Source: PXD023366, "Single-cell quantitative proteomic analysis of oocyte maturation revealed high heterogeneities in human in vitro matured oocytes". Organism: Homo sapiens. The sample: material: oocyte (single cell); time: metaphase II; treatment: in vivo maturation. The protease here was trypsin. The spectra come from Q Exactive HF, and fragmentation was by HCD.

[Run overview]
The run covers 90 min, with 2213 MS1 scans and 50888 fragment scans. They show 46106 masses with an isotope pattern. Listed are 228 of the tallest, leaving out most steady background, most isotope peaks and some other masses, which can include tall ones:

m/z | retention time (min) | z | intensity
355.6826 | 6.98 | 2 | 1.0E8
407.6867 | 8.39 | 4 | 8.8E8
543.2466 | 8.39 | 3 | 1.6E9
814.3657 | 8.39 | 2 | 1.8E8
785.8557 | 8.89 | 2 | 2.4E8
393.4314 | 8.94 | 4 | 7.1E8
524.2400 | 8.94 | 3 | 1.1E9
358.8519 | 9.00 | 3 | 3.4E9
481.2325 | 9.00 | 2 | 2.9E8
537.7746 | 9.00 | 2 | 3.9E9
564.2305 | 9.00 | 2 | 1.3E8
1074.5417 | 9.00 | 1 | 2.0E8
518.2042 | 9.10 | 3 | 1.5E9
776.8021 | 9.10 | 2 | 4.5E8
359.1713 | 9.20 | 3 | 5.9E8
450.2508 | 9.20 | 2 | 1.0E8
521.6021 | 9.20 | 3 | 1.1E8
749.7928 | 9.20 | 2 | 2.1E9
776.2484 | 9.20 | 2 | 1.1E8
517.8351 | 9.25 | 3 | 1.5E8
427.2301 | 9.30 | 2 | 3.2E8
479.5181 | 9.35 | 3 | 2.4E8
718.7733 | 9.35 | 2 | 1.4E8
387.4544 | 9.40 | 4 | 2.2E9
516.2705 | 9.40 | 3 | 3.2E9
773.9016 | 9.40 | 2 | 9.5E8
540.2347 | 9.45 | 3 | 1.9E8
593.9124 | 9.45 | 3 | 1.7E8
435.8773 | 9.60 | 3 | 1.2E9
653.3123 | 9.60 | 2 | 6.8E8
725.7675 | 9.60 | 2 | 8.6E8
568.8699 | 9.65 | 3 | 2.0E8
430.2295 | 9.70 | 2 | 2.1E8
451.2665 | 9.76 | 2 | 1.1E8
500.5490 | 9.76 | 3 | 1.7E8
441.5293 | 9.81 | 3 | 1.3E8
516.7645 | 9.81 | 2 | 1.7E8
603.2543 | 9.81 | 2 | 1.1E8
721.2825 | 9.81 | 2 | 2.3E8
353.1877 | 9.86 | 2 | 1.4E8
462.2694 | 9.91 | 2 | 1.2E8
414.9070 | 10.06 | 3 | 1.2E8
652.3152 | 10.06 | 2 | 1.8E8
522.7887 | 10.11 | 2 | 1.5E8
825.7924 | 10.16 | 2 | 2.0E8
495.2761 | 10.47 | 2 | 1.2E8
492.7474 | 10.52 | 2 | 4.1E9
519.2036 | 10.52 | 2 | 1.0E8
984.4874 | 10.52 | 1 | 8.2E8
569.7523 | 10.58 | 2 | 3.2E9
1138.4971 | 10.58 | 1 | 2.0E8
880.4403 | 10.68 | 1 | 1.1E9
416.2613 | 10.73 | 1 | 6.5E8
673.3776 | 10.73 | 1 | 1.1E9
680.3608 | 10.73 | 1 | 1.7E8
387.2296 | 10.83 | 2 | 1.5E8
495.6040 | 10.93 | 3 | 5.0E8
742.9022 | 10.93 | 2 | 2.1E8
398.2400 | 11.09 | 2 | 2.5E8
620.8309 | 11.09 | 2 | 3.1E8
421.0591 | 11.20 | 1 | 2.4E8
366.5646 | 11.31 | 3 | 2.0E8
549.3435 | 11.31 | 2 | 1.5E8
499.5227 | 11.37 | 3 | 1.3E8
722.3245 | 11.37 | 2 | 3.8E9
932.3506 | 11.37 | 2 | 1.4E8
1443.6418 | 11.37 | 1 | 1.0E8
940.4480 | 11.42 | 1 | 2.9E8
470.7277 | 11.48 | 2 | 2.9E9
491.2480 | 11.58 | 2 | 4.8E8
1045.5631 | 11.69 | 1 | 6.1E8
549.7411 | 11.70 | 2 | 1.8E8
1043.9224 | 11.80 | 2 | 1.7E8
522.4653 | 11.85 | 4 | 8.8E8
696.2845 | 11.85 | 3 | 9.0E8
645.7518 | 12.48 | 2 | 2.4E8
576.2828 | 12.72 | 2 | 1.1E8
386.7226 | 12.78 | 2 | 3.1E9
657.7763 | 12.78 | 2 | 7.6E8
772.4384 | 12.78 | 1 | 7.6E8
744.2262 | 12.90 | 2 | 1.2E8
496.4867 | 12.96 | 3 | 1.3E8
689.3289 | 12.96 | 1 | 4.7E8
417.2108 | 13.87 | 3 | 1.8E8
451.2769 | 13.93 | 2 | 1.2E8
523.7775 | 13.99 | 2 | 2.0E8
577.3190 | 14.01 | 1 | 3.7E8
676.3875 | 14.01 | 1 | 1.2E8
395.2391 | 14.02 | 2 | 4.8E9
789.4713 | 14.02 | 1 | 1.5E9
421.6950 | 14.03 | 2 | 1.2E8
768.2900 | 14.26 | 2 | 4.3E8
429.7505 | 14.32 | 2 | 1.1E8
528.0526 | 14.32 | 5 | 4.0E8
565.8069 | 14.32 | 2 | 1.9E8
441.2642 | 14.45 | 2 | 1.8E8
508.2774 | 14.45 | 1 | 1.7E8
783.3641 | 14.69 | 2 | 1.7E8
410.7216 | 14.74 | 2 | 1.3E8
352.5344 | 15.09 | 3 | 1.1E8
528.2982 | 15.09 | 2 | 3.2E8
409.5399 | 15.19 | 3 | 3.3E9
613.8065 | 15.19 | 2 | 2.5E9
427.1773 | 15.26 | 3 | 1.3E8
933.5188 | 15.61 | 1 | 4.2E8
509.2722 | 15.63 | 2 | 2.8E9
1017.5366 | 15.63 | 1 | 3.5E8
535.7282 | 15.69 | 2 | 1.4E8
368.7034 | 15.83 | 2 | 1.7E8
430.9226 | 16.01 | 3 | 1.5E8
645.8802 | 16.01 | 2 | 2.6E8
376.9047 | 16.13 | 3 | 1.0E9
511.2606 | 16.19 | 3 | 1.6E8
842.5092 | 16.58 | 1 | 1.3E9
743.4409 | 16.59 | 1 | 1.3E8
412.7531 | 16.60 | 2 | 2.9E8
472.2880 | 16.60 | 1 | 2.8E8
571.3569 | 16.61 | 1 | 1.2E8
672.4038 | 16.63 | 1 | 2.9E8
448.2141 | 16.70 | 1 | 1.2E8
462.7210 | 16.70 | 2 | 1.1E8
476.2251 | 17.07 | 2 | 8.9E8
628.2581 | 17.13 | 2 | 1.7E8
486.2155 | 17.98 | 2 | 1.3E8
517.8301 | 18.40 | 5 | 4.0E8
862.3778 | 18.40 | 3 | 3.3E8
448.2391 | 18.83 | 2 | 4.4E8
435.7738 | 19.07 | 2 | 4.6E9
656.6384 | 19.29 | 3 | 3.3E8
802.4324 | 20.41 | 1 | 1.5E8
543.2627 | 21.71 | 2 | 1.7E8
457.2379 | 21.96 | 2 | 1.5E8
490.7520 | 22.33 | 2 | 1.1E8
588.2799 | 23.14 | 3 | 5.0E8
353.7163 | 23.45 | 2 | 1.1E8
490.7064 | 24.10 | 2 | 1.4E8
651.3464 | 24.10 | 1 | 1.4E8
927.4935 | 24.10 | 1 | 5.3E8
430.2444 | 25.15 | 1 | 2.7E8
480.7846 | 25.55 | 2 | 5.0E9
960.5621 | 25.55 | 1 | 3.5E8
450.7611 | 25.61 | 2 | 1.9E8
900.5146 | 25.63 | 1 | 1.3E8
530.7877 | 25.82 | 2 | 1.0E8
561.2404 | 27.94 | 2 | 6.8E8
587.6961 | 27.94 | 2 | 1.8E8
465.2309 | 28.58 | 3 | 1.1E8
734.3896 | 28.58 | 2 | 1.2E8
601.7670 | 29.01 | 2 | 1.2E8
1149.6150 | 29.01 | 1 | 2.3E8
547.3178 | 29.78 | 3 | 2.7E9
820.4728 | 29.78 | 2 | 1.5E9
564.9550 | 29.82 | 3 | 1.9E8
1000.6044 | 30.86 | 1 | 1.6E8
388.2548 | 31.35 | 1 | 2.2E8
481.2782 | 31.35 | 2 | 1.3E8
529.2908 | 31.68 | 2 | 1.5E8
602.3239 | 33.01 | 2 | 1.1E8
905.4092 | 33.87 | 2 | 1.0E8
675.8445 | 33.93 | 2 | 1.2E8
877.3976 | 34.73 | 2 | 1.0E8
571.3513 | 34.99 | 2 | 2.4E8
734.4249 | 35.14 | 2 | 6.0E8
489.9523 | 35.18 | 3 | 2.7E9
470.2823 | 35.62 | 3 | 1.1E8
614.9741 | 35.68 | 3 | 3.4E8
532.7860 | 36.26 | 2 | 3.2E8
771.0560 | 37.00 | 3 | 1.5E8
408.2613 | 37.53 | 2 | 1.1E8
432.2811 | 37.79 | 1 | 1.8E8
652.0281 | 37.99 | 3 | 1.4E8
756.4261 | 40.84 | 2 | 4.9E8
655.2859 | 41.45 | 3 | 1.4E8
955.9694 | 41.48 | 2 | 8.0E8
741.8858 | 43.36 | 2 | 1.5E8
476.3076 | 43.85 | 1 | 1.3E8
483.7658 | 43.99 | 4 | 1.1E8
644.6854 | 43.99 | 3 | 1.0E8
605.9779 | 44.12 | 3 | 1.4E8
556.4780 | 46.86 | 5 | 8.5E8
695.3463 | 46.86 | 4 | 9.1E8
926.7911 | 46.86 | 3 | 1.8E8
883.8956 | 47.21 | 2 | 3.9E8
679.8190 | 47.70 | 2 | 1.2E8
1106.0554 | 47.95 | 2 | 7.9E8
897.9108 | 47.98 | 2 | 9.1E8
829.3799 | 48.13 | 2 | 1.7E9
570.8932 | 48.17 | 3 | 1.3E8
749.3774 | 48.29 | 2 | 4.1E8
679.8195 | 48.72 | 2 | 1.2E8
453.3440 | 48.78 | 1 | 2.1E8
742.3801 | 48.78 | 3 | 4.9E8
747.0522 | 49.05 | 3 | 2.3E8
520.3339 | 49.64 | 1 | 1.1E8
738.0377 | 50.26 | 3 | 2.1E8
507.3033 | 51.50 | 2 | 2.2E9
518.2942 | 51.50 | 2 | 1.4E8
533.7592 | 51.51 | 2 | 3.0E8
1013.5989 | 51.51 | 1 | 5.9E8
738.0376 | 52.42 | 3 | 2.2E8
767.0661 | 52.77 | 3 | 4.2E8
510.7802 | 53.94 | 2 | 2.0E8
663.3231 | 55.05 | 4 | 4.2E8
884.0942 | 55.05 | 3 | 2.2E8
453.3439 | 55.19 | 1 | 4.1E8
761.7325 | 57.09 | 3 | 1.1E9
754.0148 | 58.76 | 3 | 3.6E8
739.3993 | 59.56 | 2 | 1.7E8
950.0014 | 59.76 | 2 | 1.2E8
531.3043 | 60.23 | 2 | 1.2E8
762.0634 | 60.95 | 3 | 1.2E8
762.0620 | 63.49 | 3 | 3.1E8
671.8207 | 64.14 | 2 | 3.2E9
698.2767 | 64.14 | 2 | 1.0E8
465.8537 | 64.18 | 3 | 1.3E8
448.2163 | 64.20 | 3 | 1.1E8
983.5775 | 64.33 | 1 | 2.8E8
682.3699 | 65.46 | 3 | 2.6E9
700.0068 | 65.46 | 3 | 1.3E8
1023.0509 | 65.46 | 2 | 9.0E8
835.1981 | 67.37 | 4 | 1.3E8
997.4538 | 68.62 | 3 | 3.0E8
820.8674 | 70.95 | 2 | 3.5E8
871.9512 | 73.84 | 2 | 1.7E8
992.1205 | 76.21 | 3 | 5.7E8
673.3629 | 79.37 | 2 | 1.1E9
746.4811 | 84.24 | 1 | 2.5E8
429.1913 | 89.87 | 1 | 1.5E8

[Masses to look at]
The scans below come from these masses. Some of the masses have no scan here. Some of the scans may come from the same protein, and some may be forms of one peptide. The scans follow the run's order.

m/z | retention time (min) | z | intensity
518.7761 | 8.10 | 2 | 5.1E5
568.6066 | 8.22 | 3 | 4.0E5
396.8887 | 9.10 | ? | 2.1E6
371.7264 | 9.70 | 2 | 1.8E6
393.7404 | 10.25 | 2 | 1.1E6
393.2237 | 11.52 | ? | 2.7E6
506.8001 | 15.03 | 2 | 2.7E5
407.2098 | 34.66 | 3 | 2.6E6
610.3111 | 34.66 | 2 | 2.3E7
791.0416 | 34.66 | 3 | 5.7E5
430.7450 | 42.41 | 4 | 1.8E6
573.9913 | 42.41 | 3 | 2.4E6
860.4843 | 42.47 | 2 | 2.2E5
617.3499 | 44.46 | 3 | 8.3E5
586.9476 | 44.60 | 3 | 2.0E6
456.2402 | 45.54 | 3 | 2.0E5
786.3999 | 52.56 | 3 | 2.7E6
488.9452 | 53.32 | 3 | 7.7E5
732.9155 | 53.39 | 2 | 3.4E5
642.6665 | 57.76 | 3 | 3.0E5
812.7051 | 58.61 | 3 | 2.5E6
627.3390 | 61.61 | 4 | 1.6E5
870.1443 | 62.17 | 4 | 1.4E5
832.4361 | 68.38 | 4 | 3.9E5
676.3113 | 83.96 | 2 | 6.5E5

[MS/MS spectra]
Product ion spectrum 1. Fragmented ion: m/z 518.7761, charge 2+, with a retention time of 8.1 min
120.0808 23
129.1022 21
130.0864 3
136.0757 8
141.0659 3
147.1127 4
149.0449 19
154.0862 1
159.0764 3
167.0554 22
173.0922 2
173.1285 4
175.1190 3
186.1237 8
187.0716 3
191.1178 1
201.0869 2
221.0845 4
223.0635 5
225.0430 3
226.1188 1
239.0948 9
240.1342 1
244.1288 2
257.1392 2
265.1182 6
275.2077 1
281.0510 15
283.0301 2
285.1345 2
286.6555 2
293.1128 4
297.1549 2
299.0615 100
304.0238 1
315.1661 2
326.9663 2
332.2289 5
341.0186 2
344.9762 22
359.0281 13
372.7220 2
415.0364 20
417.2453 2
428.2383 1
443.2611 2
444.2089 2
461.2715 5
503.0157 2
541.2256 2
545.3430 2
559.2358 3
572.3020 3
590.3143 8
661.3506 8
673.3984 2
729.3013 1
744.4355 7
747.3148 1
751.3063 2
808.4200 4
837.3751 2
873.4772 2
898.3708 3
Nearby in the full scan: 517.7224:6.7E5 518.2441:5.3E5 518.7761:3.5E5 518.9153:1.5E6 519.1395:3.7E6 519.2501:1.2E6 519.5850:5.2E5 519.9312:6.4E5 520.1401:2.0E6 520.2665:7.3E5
Plausible peptides:
  YEAQKLER (fairly high, 90%)
Peak annotations: y1 at 175.1190, y3 at 417.2453, y4 at 545.3430, y5 at 673.3984, y6 at 744.4355, y6^2 at 372.7220, y7 at 873.4772, b2 at 293.1128, y7-18^2 at 428.2383, a2 at 265.1182, immonium Y at 136.0757

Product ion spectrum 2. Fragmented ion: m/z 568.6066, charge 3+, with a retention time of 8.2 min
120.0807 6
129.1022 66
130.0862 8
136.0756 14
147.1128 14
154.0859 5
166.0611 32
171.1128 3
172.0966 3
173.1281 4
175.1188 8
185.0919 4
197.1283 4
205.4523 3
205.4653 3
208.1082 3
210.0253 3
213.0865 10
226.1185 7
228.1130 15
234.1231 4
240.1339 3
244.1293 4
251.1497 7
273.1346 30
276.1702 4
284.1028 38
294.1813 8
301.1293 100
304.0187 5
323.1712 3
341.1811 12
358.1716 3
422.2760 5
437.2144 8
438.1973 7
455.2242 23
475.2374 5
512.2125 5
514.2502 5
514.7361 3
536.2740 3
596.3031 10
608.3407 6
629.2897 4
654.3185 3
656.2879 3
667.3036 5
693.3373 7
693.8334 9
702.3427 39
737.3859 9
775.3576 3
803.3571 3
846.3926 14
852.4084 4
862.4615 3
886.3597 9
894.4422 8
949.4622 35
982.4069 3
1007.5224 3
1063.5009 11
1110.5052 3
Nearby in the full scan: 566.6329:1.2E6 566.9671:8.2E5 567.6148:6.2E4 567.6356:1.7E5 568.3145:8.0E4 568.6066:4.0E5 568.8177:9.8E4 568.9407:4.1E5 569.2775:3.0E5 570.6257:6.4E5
Plausible peptides:
  YHPDKNPDEGEKFK (high, 99%)
Peak annotations: y1 at 147.1128, y2 at 294.1813, y3 at 422.2760, y5 at 608.3407, y6 at 737.3859, y8 at 949.4622, y8^2 at 475.2374, y9 at 1063.5009, y10^2 at 596.3031, y12^2 at 702.3427, y13^3 at 514.2502, b2 at 301.1293, y1-18 at 129.1022, y1-17 at 130.0862, y2-18 at 276.1702, y12-18^2 at 693.3373, y12-17^2 at 693.8334, a2 at 273.1346, precursor^2 at 852.4084, internal PD-28 at 185.0919, internal PD at 213.0865, internal DK at 244.1293, internal PDK at 341.1811, internal DKN at 358.1716, internal PDKN at 455.2242, internal PDEGEK at 656.2879, internal PDKNPD at 667.3036, immonium F at 120.0807, immonium Y at 136.0756

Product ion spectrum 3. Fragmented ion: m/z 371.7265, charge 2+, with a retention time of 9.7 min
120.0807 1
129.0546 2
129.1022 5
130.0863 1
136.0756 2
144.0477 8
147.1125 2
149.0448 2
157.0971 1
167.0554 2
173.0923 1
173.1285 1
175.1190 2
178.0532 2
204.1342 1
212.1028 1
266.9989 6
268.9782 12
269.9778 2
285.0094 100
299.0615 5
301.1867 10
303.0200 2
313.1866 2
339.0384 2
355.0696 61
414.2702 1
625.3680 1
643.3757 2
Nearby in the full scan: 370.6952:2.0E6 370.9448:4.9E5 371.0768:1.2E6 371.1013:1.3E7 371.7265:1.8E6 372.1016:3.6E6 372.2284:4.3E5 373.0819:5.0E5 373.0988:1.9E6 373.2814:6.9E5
Plausible peptides:
  VGTALPGK (fairly high, 90%)
Peak annotations: y1 at 147.1125, y2 at 204.1342, y3 at 301.1867, y4 at 414.2702, y7 at 643.3757, b2 at 157.0971, y1-17 at 130.0863, y7-18 at 625.3680, y7-18^2 at 313.1866, a2 at 129.1022

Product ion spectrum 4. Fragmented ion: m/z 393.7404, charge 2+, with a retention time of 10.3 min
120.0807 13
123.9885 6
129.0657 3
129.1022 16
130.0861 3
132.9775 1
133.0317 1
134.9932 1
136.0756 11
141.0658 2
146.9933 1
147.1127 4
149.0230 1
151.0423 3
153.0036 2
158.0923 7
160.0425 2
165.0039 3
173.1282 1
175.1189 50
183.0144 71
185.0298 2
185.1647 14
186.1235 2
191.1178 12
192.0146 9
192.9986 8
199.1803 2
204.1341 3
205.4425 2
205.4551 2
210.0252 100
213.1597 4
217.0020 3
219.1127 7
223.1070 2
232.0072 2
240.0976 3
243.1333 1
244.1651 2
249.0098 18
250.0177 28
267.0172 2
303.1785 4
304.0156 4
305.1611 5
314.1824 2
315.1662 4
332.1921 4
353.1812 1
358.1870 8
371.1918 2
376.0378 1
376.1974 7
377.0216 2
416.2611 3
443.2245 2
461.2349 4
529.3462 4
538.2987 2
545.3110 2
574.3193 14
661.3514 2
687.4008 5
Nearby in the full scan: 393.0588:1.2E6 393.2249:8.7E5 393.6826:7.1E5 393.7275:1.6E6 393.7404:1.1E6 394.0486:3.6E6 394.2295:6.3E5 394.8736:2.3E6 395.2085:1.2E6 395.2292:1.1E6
Plausible peptides:
  VLLEQGK (fairly high, 90%)
Peak annotations: y1 at 147.1127, y2 at 204.1341, y3 at 332.1921, y4 at 461.2349, y5 at 574.3193, y6 at 687.4008, b2 at 213.1597, y1-18 at 129.1022, y1-17 at 130.0861, y2-18 at 186.1235, y3-18 at 314.1824, y3-17 at 315.1662, y4-18 at 443.2245, a2 at 185.1647

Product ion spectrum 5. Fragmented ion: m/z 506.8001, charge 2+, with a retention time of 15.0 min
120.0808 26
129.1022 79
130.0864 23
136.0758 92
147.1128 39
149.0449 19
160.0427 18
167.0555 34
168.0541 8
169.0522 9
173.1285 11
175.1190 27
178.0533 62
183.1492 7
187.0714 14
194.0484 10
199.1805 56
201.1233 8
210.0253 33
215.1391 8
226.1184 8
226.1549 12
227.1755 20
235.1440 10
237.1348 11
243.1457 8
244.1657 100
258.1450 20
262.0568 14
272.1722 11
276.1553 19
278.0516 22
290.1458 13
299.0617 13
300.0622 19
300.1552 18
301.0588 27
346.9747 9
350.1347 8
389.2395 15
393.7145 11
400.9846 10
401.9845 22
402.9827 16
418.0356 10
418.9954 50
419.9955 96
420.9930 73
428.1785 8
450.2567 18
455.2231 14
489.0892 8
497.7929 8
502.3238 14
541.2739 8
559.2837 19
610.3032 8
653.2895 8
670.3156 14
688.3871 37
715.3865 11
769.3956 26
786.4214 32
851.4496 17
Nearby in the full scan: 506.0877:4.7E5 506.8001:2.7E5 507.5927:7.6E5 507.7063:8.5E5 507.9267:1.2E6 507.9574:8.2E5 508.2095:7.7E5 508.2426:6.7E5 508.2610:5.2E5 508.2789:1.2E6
Plausible peptides:
  LIATGERPR (medium, 75%)
  something unlisted (very low, 25%)
Peak annotations: y1 at 175.1190, y2 at 272.1722, y6 at 715.3865, y7 at 786.4214, y7^2 at 393.7145, y8^2 at 450.2567, b2 at 227.1755, y7-17 at 769.3956, a2 at 199.1805, precursor-18^2 at 497.7929

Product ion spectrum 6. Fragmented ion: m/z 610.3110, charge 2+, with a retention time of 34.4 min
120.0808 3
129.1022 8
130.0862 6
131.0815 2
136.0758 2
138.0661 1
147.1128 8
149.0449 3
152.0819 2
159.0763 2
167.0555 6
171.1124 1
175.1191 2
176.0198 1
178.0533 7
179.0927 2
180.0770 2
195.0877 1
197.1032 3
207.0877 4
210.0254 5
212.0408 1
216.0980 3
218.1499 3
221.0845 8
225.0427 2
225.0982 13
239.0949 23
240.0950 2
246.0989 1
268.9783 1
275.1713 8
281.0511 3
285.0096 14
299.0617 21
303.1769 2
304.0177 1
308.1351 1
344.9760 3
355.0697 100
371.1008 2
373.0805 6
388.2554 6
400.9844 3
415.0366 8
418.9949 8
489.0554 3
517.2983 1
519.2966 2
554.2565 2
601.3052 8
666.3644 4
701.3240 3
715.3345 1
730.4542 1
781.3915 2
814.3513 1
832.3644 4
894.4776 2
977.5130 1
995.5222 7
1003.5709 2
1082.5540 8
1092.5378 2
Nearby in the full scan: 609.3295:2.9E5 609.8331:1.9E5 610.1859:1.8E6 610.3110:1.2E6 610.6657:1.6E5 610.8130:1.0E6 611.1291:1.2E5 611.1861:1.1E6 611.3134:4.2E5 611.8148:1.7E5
Plausible peptides:
  HSTLDFMLGAK (high, 99%)
Peak annotations: y1 at 147.1128, y2 at 218.1499, y3 at 275.1713, y4 at 388.2554, y5 at 519.2966, y6 at 666.3644, y7 at 781.3915, y8 at 894.4776, y9 at 995.5222, y10 at 1082.5540, b2 at 225.0982, b5 at 554.2565, b6 at 701.3240, b7 at 832.3644, y1-18 at 129.1022, y1-17 at 130.0862, y9-18 at 977.5130, b2-18 at 207.0877, b3-18 at 308.1351, b7-18 at 814.3513, a2 at 197.1032, precursor-18^2 at 601.3052, immonium F at 120.0808

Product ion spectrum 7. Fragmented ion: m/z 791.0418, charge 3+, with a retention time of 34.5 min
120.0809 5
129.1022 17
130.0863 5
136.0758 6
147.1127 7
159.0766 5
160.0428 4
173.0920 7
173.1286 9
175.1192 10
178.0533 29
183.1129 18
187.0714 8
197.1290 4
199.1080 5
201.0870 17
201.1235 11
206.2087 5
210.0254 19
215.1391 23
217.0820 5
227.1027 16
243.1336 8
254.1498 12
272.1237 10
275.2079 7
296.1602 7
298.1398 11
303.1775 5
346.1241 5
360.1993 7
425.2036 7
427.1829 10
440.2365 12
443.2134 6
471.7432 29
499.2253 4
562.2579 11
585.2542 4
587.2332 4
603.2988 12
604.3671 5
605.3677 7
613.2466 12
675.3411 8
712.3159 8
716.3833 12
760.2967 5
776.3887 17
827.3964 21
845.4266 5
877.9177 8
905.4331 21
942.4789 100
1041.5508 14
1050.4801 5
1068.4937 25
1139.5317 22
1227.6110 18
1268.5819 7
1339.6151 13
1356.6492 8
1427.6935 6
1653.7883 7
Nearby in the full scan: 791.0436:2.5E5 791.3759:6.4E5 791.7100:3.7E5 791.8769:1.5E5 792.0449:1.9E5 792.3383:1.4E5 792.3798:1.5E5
Plausible peptides:
  ISATEDTPEAEGEVPELYHQR (high, 99%)
Peak annotations: y1 at 175.1192, y2 at 303.1775, y3 at 440.2365, y4 at 603.2988, y5 at 716.3833, y6 at 845.4266, y7 at 942.4789, y7^2 at 471.7432, y8 at 1041.5508, y10 at 1227.6110, y11 at 1356.6492, y12 at 1427.6935, y14 at 1653.7883, y14^2 at 827.3964, y15^2 at 877.9177, y18^2 at 1050.4801, b2 at 201.1235, b2-18 at 183.1129, b3-18 at 254.1498, a2 at 173.1286, internal SA at 159.0766, internal AT at 173.0920, internal EG at 187.0714, internal VP at 197.1290, internal TP at 199.1080, internal EA at 201.0870, internal EL-28 at 215.1391, internal DT at 217.0820, internal PE at 227.1027, internal EL at 243.1336, internal PEA at 298.1398, internal TED at 346.1241, internal PEAE at 427.1829, internal PEAEGE at 613.2466, immonium Y at 136.0758

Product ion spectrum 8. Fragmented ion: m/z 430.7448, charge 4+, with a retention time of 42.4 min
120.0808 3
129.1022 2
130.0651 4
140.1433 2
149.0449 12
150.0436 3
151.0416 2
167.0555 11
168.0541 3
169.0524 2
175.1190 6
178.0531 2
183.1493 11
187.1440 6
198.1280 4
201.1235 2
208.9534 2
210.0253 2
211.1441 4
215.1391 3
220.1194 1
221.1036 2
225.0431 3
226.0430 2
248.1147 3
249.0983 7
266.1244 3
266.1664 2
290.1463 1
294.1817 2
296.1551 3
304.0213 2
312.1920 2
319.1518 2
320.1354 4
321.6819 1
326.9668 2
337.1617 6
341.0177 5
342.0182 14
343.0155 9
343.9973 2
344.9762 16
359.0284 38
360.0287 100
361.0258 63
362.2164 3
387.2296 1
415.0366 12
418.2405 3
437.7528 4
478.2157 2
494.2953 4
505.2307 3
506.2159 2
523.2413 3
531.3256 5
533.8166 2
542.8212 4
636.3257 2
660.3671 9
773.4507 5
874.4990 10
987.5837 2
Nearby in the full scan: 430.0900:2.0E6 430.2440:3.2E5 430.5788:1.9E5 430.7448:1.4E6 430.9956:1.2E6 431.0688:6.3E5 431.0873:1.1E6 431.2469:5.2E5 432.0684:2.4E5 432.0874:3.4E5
Plausible peptides:
  QHAWLPLTIEIKDR (high, 99%)
Peak annotations: y1 at 175.1190, y2 at 290.1463, y3 at 418.2405, y4 at 531.3256, y4^2 at 266.1664, y5 at 660.3671, y6 at 773.4507, y6^2 at 387.2296, y7 at 874.4990, y7^2 at 437.7528, y8 at 987.5837, y8^2 at 494.2953, y9^2 at 542.8212, y9^3 at 362.2164, b2 at 266.1244, b3 at 337.1617, b4 at 523.2413, b5 at 636.3257, y5-18^2 at 321.6819, y9-18^2 at 533.8166, b2-18 at 248.1147, b2-17 at 249.0983, b3-18 at 319.1518, b3-17 at 320.1354, b4-18 at 505.2307, b4-17 at 506.2159, internal PLT-18 at 294.1817, internal PLT at 312.1920

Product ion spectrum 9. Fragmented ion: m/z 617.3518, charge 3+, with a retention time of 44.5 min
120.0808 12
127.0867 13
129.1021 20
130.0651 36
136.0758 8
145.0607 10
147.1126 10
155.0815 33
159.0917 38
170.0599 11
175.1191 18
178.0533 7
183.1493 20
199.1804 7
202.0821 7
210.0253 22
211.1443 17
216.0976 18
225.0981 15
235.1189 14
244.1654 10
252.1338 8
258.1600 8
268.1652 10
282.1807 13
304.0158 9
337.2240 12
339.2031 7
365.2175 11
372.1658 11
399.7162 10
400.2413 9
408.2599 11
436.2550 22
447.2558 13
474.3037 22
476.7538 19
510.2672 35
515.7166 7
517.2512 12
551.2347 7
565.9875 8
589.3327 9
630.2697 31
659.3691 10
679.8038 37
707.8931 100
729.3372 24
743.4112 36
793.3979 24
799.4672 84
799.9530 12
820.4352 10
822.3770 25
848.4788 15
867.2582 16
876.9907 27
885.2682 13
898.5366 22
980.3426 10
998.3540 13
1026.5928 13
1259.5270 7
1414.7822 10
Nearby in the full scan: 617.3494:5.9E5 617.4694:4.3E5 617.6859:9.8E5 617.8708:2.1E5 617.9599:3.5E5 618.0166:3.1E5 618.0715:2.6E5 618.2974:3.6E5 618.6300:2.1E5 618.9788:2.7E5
Plausible peptides:
  PGPLAPGPHQVPLDLVSR (high, 99%)
Peak annotations: y1 at 175.1191, y4 at 474.3037, y5 at 589.3327, y7 at 799.4672, y7^2 at 400.2413, y8 at 898.5366, y9 at 1026.5928, y12^2 at 659.3691, y13 at 1414.7822, y13^2 at 707.8931, y14^2 at 743.4112, y15^2 at 799.9530, y16^2 at 848.4788, y16^3 at 565.9875, y17^2 at 876.9907, b2 at 155.0815, b3 at 252.1338, b4 at 365.2175, b5 at 436.2550, b10^2 at 476.7538, a2 at 127.0867, a4 at 337.2240, a5 at 408.2599, internal PL-28 at 183.1493, internal PL at 211.1443, internal PH at 235.1189, internal GPL at 268.1652, internal PLA at 282.1807, internal GPLA at 339.2031, internal PGPHQ at 517.2512

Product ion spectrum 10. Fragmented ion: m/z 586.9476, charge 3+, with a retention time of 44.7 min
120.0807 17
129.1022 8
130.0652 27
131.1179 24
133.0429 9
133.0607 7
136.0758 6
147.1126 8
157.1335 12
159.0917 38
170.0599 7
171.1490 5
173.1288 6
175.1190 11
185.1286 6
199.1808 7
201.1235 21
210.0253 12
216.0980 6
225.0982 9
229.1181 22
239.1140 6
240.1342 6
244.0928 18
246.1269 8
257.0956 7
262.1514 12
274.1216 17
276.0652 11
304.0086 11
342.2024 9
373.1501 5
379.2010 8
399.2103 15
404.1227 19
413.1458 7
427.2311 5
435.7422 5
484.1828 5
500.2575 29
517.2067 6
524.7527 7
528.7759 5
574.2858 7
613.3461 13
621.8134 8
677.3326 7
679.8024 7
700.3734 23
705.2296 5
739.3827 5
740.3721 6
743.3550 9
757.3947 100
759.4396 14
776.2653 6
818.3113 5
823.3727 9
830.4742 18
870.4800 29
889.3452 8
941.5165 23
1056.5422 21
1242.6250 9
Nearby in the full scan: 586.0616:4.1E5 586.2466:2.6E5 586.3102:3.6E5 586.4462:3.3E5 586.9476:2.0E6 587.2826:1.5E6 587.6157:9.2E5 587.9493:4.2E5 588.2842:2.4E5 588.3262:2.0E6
Plausible peptides:
  IC(+57.02)DQWDALGSLTHSR (high, 99%)
Peak annotations: y1 at 175.1190, y2 at 262.1514, y3 at 399.2103, y4 at 500.2575, y5 at 613.3461, y6 at 700.3734, y7 at 757.3947, y7^2 at 379.2010, y8 at 870.4800, y8^2 at 435.7422, y9 at 941.5165, y10 at 1056.5422, y10^2 at 528.7759, y11 at 1242.6250, y11^2 at 621.8134, y13^2 at 743.3550, y14^2 at 823.3727, b2 at 274.1216, b4 at 517.2067, b6 at 818.3113, b7 at 889.3452, y7-18 at 739.3827, y7-17 at 740.3721, y8-17^2 at 427.2311, y12-17^2 at 677.3326, a2 at 246.1269, internal AL-28 at 157.1335, internal SL-28 at 173.1288, internal AL at 185.1286, internal SL at 201.1235, internal DQ-28 at 216.0980, internal HS at 225.0982, internal TH at 239.1140, internal DQ at 244.0928, internal C(+57.02)D at 276.0652, internal WDA at 373.1501, internal C(+57.02)DQ at 404.1227, immonium C(cam) at 133.0429, immonium W at 159.0917

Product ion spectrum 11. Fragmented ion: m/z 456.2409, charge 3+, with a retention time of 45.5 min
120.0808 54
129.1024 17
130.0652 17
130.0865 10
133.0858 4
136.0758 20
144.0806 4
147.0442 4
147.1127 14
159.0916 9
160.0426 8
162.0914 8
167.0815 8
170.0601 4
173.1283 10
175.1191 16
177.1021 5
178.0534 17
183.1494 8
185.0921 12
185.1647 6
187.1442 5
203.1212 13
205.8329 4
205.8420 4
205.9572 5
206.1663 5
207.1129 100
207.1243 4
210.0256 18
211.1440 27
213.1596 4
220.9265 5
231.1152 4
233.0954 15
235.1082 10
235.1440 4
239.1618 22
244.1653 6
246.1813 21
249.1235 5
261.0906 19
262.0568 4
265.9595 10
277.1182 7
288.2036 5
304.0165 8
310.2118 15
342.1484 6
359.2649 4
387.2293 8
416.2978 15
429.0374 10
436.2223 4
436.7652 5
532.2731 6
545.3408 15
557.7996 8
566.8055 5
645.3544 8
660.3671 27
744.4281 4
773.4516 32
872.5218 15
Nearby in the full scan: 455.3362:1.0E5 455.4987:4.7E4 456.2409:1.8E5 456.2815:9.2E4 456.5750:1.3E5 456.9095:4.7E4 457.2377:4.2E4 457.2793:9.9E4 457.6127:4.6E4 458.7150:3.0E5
Plausible peptides:
  SFEMVLDEIRK (high, 99%)
Peak annotations: y1 at 147.1127, y3 at 416.2978, y4 at 545.3408, y5 at 660.3671, y6 at 773.4516, y6^2 at 387.2293, y7 at 872.5218, y7^2 at 436.7652, y9^2 at 566.8055, b2 at 235.1082, y1-18 at 129.1024, y1-17 at 130.0865, y9-18^2 at 557.7996, a2 at 207.1129, internal VL-28 at 185.1647, internal MV-28 at 203.1212, internal VL at 213.1596, internal MV at 231.1152, internal EM-28 at 233.0954, internal FE-28 at 249.1235, internal EM at 261.0906, internal FE at 277.1182, immonium F at 120.0808

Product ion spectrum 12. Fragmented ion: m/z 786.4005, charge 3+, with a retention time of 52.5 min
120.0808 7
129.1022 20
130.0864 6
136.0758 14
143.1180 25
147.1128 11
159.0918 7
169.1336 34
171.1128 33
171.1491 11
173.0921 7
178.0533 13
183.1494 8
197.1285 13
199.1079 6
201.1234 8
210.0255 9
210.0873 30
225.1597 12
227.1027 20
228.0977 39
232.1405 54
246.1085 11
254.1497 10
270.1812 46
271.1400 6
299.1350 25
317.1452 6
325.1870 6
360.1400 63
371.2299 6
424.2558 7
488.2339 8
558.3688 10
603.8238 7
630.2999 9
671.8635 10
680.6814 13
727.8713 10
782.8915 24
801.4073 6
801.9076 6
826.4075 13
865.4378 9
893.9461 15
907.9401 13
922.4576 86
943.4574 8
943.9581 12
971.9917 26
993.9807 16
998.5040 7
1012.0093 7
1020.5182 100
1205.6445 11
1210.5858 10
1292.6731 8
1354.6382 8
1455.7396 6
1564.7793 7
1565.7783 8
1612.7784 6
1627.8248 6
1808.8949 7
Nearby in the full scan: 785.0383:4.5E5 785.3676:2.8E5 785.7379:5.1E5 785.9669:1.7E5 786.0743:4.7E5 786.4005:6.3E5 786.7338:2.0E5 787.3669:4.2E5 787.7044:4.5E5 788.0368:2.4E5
Plausible peptides:
  GITVTAYSPLGSPDRPWAKPED (high, 99%)
Peak annotations: y3 at 360.1400, y4 at 488.2339, y8 at 998.5040, y10 at 1210.5858, y12 at 1354.6382, y14 at 1564.7793, y14^2 at 782.8915, y15^2 at 826.4075, y16^2 at 907.9401, y17^2 at 943.4574, y18^2 at 993.9807, b2 at 171.1128, b4 at 371.2299, b3-18 at 254.1497, a2 at 143.1180, immonium Y at 136.0758, immonium W at 159.0918, y17^2 iso1 at 943.9581, y14 iso1 at 1565.7783

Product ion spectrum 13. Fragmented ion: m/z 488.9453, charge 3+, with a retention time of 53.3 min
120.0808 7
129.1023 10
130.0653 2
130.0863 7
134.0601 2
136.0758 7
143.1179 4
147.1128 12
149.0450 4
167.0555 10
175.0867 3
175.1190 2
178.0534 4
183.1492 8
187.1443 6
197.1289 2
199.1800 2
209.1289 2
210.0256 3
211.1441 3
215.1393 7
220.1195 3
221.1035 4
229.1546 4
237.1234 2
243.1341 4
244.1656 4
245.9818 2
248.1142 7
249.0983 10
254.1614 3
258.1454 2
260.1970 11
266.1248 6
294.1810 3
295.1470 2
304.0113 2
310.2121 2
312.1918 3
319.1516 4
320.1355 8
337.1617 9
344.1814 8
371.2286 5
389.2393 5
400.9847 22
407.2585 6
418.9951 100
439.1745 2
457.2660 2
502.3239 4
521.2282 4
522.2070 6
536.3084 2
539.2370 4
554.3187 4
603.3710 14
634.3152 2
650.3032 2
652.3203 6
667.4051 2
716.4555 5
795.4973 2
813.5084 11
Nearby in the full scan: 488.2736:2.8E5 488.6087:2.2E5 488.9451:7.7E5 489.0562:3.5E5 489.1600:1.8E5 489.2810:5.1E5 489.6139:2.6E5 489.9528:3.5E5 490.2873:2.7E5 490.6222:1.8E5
Plausible peptides:
  QHAW(+15.99)LPLTIEIK (fairly high, 90%)
Peak annotations: y1 at 147.1128, y2 at 260.1970, y3 at 389.2393, y4 at 502.3239, y5 at 603.3710, y6 at 716.4555, y7 at 813.5084, y7^2 at 407.2585, b2 at 266.1248, b3 at 337.1617, b4 at 539.2370, b5 at 652.3203, y1-18 at 129.1023, y1-17 at 130.0863, y3-18 at 371.2286, y7-18 at 795.4973, b2-18 at 248.1142, b2-17 at 249.0983, b3-18 at 319.1516, b3-17 at 320.1355, b4-18 at 521.2282, b4-17 at 522.2070, b5-18 at 634.3152, internal PLT-18 at 294.1810, internal PLT at 312.1918, internal TIE at 344.1814, internal LTIE at 457.2660, internal PLTIE at 554.3187, internal PLTIEI at 667.4051

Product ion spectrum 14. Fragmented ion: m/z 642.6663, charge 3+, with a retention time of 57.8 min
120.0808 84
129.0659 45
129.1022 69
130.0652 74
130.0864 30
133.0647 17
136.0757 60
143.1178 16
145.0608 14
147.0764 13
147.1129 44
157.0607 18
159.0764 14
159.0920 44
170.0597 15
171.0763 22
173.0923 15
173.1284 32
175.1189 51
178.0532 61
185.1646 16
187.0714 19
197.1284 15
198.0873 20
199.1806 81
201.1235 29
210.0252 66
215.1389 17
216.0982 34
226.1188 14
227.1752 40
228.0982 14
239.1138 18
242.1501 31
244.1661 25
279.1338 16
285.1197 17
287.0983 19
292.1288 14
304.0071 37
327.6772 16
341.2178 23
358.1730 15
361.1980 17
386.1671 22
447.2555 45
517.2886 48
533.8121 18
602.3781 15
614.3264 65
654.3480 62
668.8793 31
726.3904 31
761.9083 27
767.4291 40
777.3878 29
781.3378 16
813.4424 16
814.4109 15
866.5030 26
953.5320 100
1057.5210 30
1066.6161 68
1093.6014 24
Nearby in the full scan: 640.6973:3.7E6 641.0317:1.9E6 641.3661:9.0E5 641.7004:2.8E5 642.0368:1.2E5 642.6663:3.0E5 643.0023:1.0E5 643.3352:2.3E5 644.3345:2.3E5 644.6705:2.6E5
Plausible peptides:
  AGSSTADGNVLSVLHGVWR (high, 99%)
Peak annotations: y1 at 175.1189, y2 at 361.1980, y4 at 517.2886, y5 at 654.3480, y5^2 at 327.6772, y6 at 767.4291, y7 at 866.5030, y8 at 953.5320, y9 at 1066.6161, y9^2 at 533.8121, y12^2 at 668.8793, y13^2 at 726.3904, y14^2 at 761.9083, b2 at 129.0659, b3 at 216.0982, b3-18 at 198.0873, b4-18 at 285.1197, b5-18 at 386.1671, internal DGN at 287.0983, immonium W at 159.0920

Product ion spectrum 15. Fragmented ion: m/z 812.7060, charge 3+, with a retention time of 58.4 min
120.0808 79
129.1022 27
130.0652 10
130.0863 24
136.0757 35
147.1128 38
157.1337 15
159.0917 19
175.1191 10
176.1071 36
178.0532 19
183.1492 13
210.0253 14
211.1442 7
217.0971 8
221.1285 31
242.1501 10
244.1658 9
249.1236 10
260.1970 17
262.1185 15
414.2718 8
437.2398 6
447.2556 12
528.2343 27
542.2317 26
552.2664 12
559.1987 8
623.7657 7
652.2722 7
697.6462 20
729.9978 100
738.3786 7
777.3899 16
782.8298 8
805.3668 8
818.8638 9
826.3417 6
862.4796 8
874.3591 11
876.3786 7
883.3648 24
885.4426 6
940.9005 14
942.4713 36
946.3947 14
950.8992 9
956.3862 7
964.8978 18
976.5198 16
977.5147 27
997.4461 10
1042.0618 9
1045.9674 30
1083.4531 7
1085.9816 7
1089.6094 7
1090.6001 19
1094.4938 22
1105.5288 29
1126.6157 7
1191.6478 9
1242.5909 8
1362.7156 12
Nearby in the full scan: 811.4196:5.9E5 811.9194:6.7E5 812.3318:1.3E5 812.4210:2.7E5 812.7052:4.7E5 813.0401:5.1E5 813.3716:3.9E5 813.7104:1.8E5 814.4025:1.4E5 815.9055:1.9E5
Plausible peptides:
  FTPPLEDSC(+57.02)FHYGFNSNYLK (high, 99%)
Peak annotations: y1 at 147.1128, y2 at 260.1970, y6 at 738.3786, y7 at 885.4426, y8 at 942.4713, y9 at 1105.5288, y10 at 1242.5909, y13^2 at 818.8638, y14^2 at 876.3786, y15^2 at 940.9005, y16^2 at 997.4461, y17^2 at 1045.9674, y17^3 at 697.6462, y18^2 at 1094.4938, y18^3 at 729.9978, b2 at 249.1236, y1-18 at 129.1022, y1-17 at 130.0863, y18-17^2 at 1085.9816, a2 at 221.1285, internal PPLE at 437.2398, internal PPLED at 552.2664, immonium F at 120.0808, immonium Y at 136.0757

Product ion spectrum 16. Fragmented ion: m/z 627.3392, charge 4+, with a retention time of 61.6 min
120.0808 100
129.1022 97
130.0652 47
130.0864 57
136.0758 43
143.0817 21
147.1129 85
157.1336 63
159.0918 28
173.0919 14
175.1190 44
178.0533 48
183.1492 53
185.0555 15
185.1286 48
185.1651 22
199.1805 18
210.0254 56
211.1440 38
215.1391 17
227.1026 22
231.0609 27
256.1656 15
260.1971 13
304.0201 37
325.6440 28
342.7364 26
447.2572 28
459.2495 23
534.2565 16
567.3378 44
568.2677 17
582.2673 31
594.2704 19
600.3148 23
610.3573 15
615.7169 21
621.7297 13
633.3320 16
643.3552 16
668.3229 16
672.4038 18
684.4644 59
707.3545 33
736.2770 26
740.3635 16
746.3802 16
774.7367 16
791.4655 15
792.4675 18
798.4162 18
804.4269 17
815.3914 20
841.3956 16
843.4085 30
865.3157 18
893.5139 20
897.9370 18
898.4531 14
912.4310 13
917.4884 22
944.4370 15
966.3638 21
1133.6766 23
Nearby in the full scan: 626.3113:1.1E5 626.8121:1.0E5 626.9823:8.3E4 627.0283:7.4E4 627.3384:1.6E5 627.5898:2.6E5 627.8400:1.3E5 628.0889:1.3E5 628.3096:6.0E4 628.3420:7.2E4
Plausible peptides:
  IAAAGLDVTSPEPLPTNHPLLTLK with a calcium ion in place of two protons (+37.947 Da) (unlocalised) (low, 40%)
  something unlisted (low, 60%)
Peak annotations: y1 at 147.1129, y2 at 260.1971, y6 at 684.4644, y6^2 at 342.7364, y10 at 1133.6766, y10^2 at 567.3378, y12^2 at 672.4038, y14^2 at 804.4269, y22^3 at 774.7367, y23^3 at 798.4162, b2 at 185.1286, b3 at 256.1656, y1-18 at 129.1022, y1-17 at 130.0864, a2 at 157.1336

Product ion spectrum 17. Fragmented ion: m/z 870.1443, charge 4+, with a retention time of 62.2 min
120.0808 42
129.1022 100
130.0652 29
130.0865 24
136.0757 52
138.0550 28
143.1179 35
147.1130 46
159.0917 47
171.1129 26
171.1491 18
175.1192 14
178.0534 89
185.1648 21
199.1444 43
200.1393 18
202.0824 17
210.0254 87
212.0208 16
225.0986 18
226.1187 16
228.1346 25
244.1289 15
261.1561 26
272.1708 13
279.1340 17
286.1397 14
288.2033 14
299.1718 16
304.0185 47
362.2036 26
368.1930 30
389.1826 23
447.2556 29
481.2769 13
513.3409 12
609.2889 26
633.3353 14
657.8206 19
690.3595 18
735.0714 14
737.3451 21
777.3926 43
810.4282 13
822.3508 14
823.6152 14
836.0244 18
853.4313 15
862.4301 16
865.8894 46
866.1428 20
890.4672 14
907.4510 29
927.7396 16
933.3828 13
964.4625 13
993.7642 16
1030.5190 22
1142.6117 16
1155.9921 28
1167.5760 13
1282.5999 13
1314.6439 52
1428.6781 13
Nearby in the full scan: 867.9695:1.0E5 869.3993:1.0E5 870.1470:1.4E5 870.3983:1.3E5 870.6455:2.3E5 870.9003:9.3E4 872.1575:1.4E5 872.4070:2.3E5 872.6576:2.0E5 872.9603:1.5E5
Plausible peptides:
  GLQSIFQEQGMAESVHTWQDHGYLATYTNK + a calcium ion in place of two protons (+37.947 Da) (site open) (low, 40%)
  something unlisted (low, 60%)
Peak annotations: y1 at 147.1130, y2 at 261.1561, y3 at 362.2036, y7 at 810.4282, y9 at 1030.5190, y10 at 1167.5760, y11 at 1282.5999, y25^3 at 993.7642, b2 at 171.1129, b3 at 299.1718, b20^2 at 1155.9921, b24^3 at 927.7396, y1-18 at 129.1022, y1-17 at 130.0865, y2-17 at 244.1289, y5-17 at 609.2889, b4-18 at 368.1930, b5-18 at 481.2769, a2 at 143.1179, precursor-17^4 at 865.8894, immonium F at 120.0808, immonium Y at 136.0757, immonium W at 159.0917, precursor-17^4 iso1 at 866.1428

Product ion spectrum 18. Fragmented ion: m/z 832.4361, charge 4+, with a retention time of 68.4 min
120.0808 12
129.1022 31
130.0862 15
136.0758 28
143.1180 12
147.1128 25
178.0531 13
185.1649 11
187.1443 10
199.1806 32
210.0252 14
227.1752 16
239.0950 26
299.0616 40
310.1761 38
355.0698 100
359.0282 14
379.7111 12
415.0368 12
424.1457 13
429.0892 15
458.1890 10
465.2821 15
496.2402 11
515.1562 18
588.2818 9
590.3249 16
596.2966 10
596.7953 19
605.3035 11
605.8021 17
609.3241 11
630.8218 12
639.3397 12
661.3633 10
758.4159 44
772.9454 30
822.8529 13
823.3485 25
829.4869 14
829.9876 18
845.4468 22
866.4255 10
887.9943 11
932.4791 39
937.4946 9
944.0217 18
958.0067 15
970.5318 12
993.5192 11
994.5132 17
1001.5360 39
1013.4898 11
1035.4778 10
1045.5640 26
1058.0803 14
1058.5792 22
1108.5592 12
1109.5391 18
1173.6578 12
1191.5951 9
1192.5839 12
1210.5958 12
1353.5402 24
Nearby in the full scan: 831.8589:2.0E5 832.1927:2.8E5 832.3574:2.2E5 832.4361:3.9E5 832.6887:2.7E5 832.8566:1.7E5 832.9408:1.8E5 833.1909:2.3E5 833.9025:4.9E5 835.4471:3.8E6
Plausible peptides:
  IITHPNFNGNTLDNDIM(+15.99)LIKLSSPATLNSR with an M+1 precursor (medium, 65%)
  IITHPNFNGNTLDN(+0.98)DIM(+15.99)LIKLSSPATLNSR (very low, 15%)
  IITHPNFNGN(+0.98)TLDNDIM(+15.99)LIKLSSPATLNSR (very low, 5%)
  something unlisted (very low, 15%)
Peak annotations (first sequence): y5 at 590.3249, y6 at 661.3633, y7 at 758.4159, y7^2 at 379.7111, y8 at 845.4468, y9 at 932.4791, y10 at 1045.5640, y11 at 1173.6578, y16^2 at 887.9943, b2 at 227.1752, b4 at 465.2821, b8 at 937.4946, b9 at 994.5132, b10 at 1108.5592, b11^2 at 605.3035, y18-18^2 at 993.5192, b11-18 at 1191.5951, b11-17 at 1192.5839, b11-18^2 at 596.2966, b11-17^2 at 596.7953, a2 at 199.1806, internal LDND at 458.1890, immonium F at 120.0808, b11^2 iso1 at 605.8021

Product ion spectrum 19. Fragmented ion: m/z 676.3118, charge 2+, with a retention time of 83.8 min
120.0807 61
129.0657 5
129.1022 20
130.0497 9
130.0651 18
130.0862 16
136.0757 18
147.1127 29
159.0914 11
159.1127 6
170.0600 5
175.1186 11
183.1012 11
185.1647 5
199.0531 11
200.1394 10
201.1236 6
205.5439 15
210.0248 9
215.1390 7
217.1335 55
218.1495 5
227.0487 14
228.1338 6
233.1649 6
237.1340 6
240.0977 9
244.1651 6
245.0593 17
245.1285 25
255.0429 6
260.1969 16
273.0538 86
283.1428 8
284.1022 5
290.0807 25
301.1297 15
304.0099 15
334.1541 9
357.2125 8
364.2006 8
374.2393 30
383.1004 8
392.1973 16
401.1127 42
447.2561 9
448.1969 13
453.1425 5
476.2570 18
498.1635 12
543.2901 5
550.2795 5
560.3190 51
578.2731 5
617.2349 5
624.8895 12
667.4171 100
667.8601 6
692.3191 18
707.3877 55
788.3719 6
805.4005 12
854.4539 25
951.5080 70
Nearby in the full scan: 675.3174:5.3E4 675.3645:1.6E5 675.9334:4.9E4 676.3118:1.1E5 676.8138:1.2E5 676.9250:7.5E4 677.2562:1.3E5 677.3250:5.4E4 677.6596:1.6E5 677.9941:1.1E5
Plausible peptides:
  C(+39.99)EQPFFWNIK (medium, 75%)
  something unlisted (very low, 25%)
Peak annotations: y1 at 147.1127, y2 at 260.1969, y3 at 374.2393, y4 at 560.3190, y5 at 707.3877, y6 at 854.4539, y7 at 951.5080, y7^2 at 476.2570, b2 at 273.0538, b3 at 401.1127, b4 at 498.1635, y1-18 at 129.1022, y1-17 at 130.0862, y3-17 at 357.2125, y4-17 at 543.2901, b2-18 at 255.0429, b3-18 at 383.1004, a2 at 245.0593, internal NI-28 at 200.1394, internal PF-28 at 217.1335, internal NI at 228.1338, internal PF at 245.1285, internal WN at 301.1297, internal FW at 334.1541, internal PFF at 392.1973, internal FWN at 448.1969, internal PFFW at 578.2731, internal PFFWN at 692.3191, internal PFFWNI at 805.4005, immonium F at 120.0807, immonium W at 159.0914

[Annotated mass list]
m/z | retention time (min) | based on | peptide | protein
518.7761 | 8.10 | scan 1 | YEAQKLER | ACOT7
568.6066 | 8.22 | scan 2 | YHPDKNPDEGEKFK | DNAJA4
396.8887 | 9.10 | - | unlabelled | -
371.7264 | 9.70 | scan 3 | VGTALPGK | GBE1
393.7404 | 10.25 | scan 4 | VLLEQGK | CS
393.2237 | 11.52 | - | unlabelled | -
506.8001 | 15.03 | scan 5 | LIATGERPR (uncertain) | TXNRD1, if the peptide is right
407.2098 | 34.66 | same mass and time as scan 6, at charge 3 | HSTLDFMLGAK | SMS
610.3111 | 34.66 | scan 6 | HSTLDFMLGAK | SMS
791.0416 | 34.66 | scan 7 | ISATEDTPEAEGEVPELYHQR | KIFBP
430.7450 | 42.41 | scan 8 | QHAWLPLTIEIKDR | TCL1A
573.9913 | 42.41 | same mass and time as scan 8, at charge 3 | QHAWLPLTIEIKDR | TCL1A
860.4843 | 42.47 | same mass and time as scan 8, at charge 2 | QHAWLPLTIEIKDR | TCL1A
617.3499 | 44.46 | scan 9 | PGPLAPGPHQVPLDLVSR | IL17B
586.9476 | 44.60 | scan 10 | IC(+57.02)DQWDALGSLTHSR | ACTN4
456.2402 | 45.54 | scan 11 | SFEMVLDEIRK | PROSER1
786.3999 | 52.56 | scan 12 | GITVTAYSPLGSPDRPWAKPED | AKR1B10 (or a close relative)
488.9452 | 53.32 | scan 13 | QHAW(+15.99)LPLTIEIK | TCL1A
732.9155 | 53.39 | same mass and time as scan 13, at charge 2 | QHAW(+15.99)LPLTIEIK | TCL1A
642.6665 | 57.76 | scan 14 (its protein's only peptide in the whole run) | AGSSTADGNVLSVLHGVWR | SLC25A26 (rests on one peptide)
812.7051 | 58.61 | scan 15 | FTPPLEDSC(+57.02)FHYGFNSNYLK | EPHX1
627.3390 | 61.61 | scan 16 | IAAAGLDVTSPEPLPTNHPLLTLK and a calcium ion in place of two protons (+37.947 Da), position not fixed by the fragments (only a guess) | GRHPR, if the peptide is right
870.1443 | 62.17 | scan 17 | GLQSIFQEQGMAESVHTWQDHGYLATYTNK with a calcium ion in place of two protons (+37.947 Da) (unlocalised) (only a guess) | SMS, if the peptide is right
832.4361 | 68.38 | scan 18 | IITHPNFNGNTLDNDIM(+15.99)LIKLSSPATLNSR with an M+1 precursor (modification uncertain) | Trypsin (P00761) of Sus scrofa, a contaminant
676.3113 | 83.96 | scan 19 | C(+39.99)EQPFFWNIK (uncertain) | WDFY1, if the peptide is right

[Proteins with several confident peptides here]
- Scans 8 and 13: 2 peptides of T-cell leukemia/lymphoma protein 1A (TCL1A, P56279). These scans cover residues 31-44 of its 114 residues.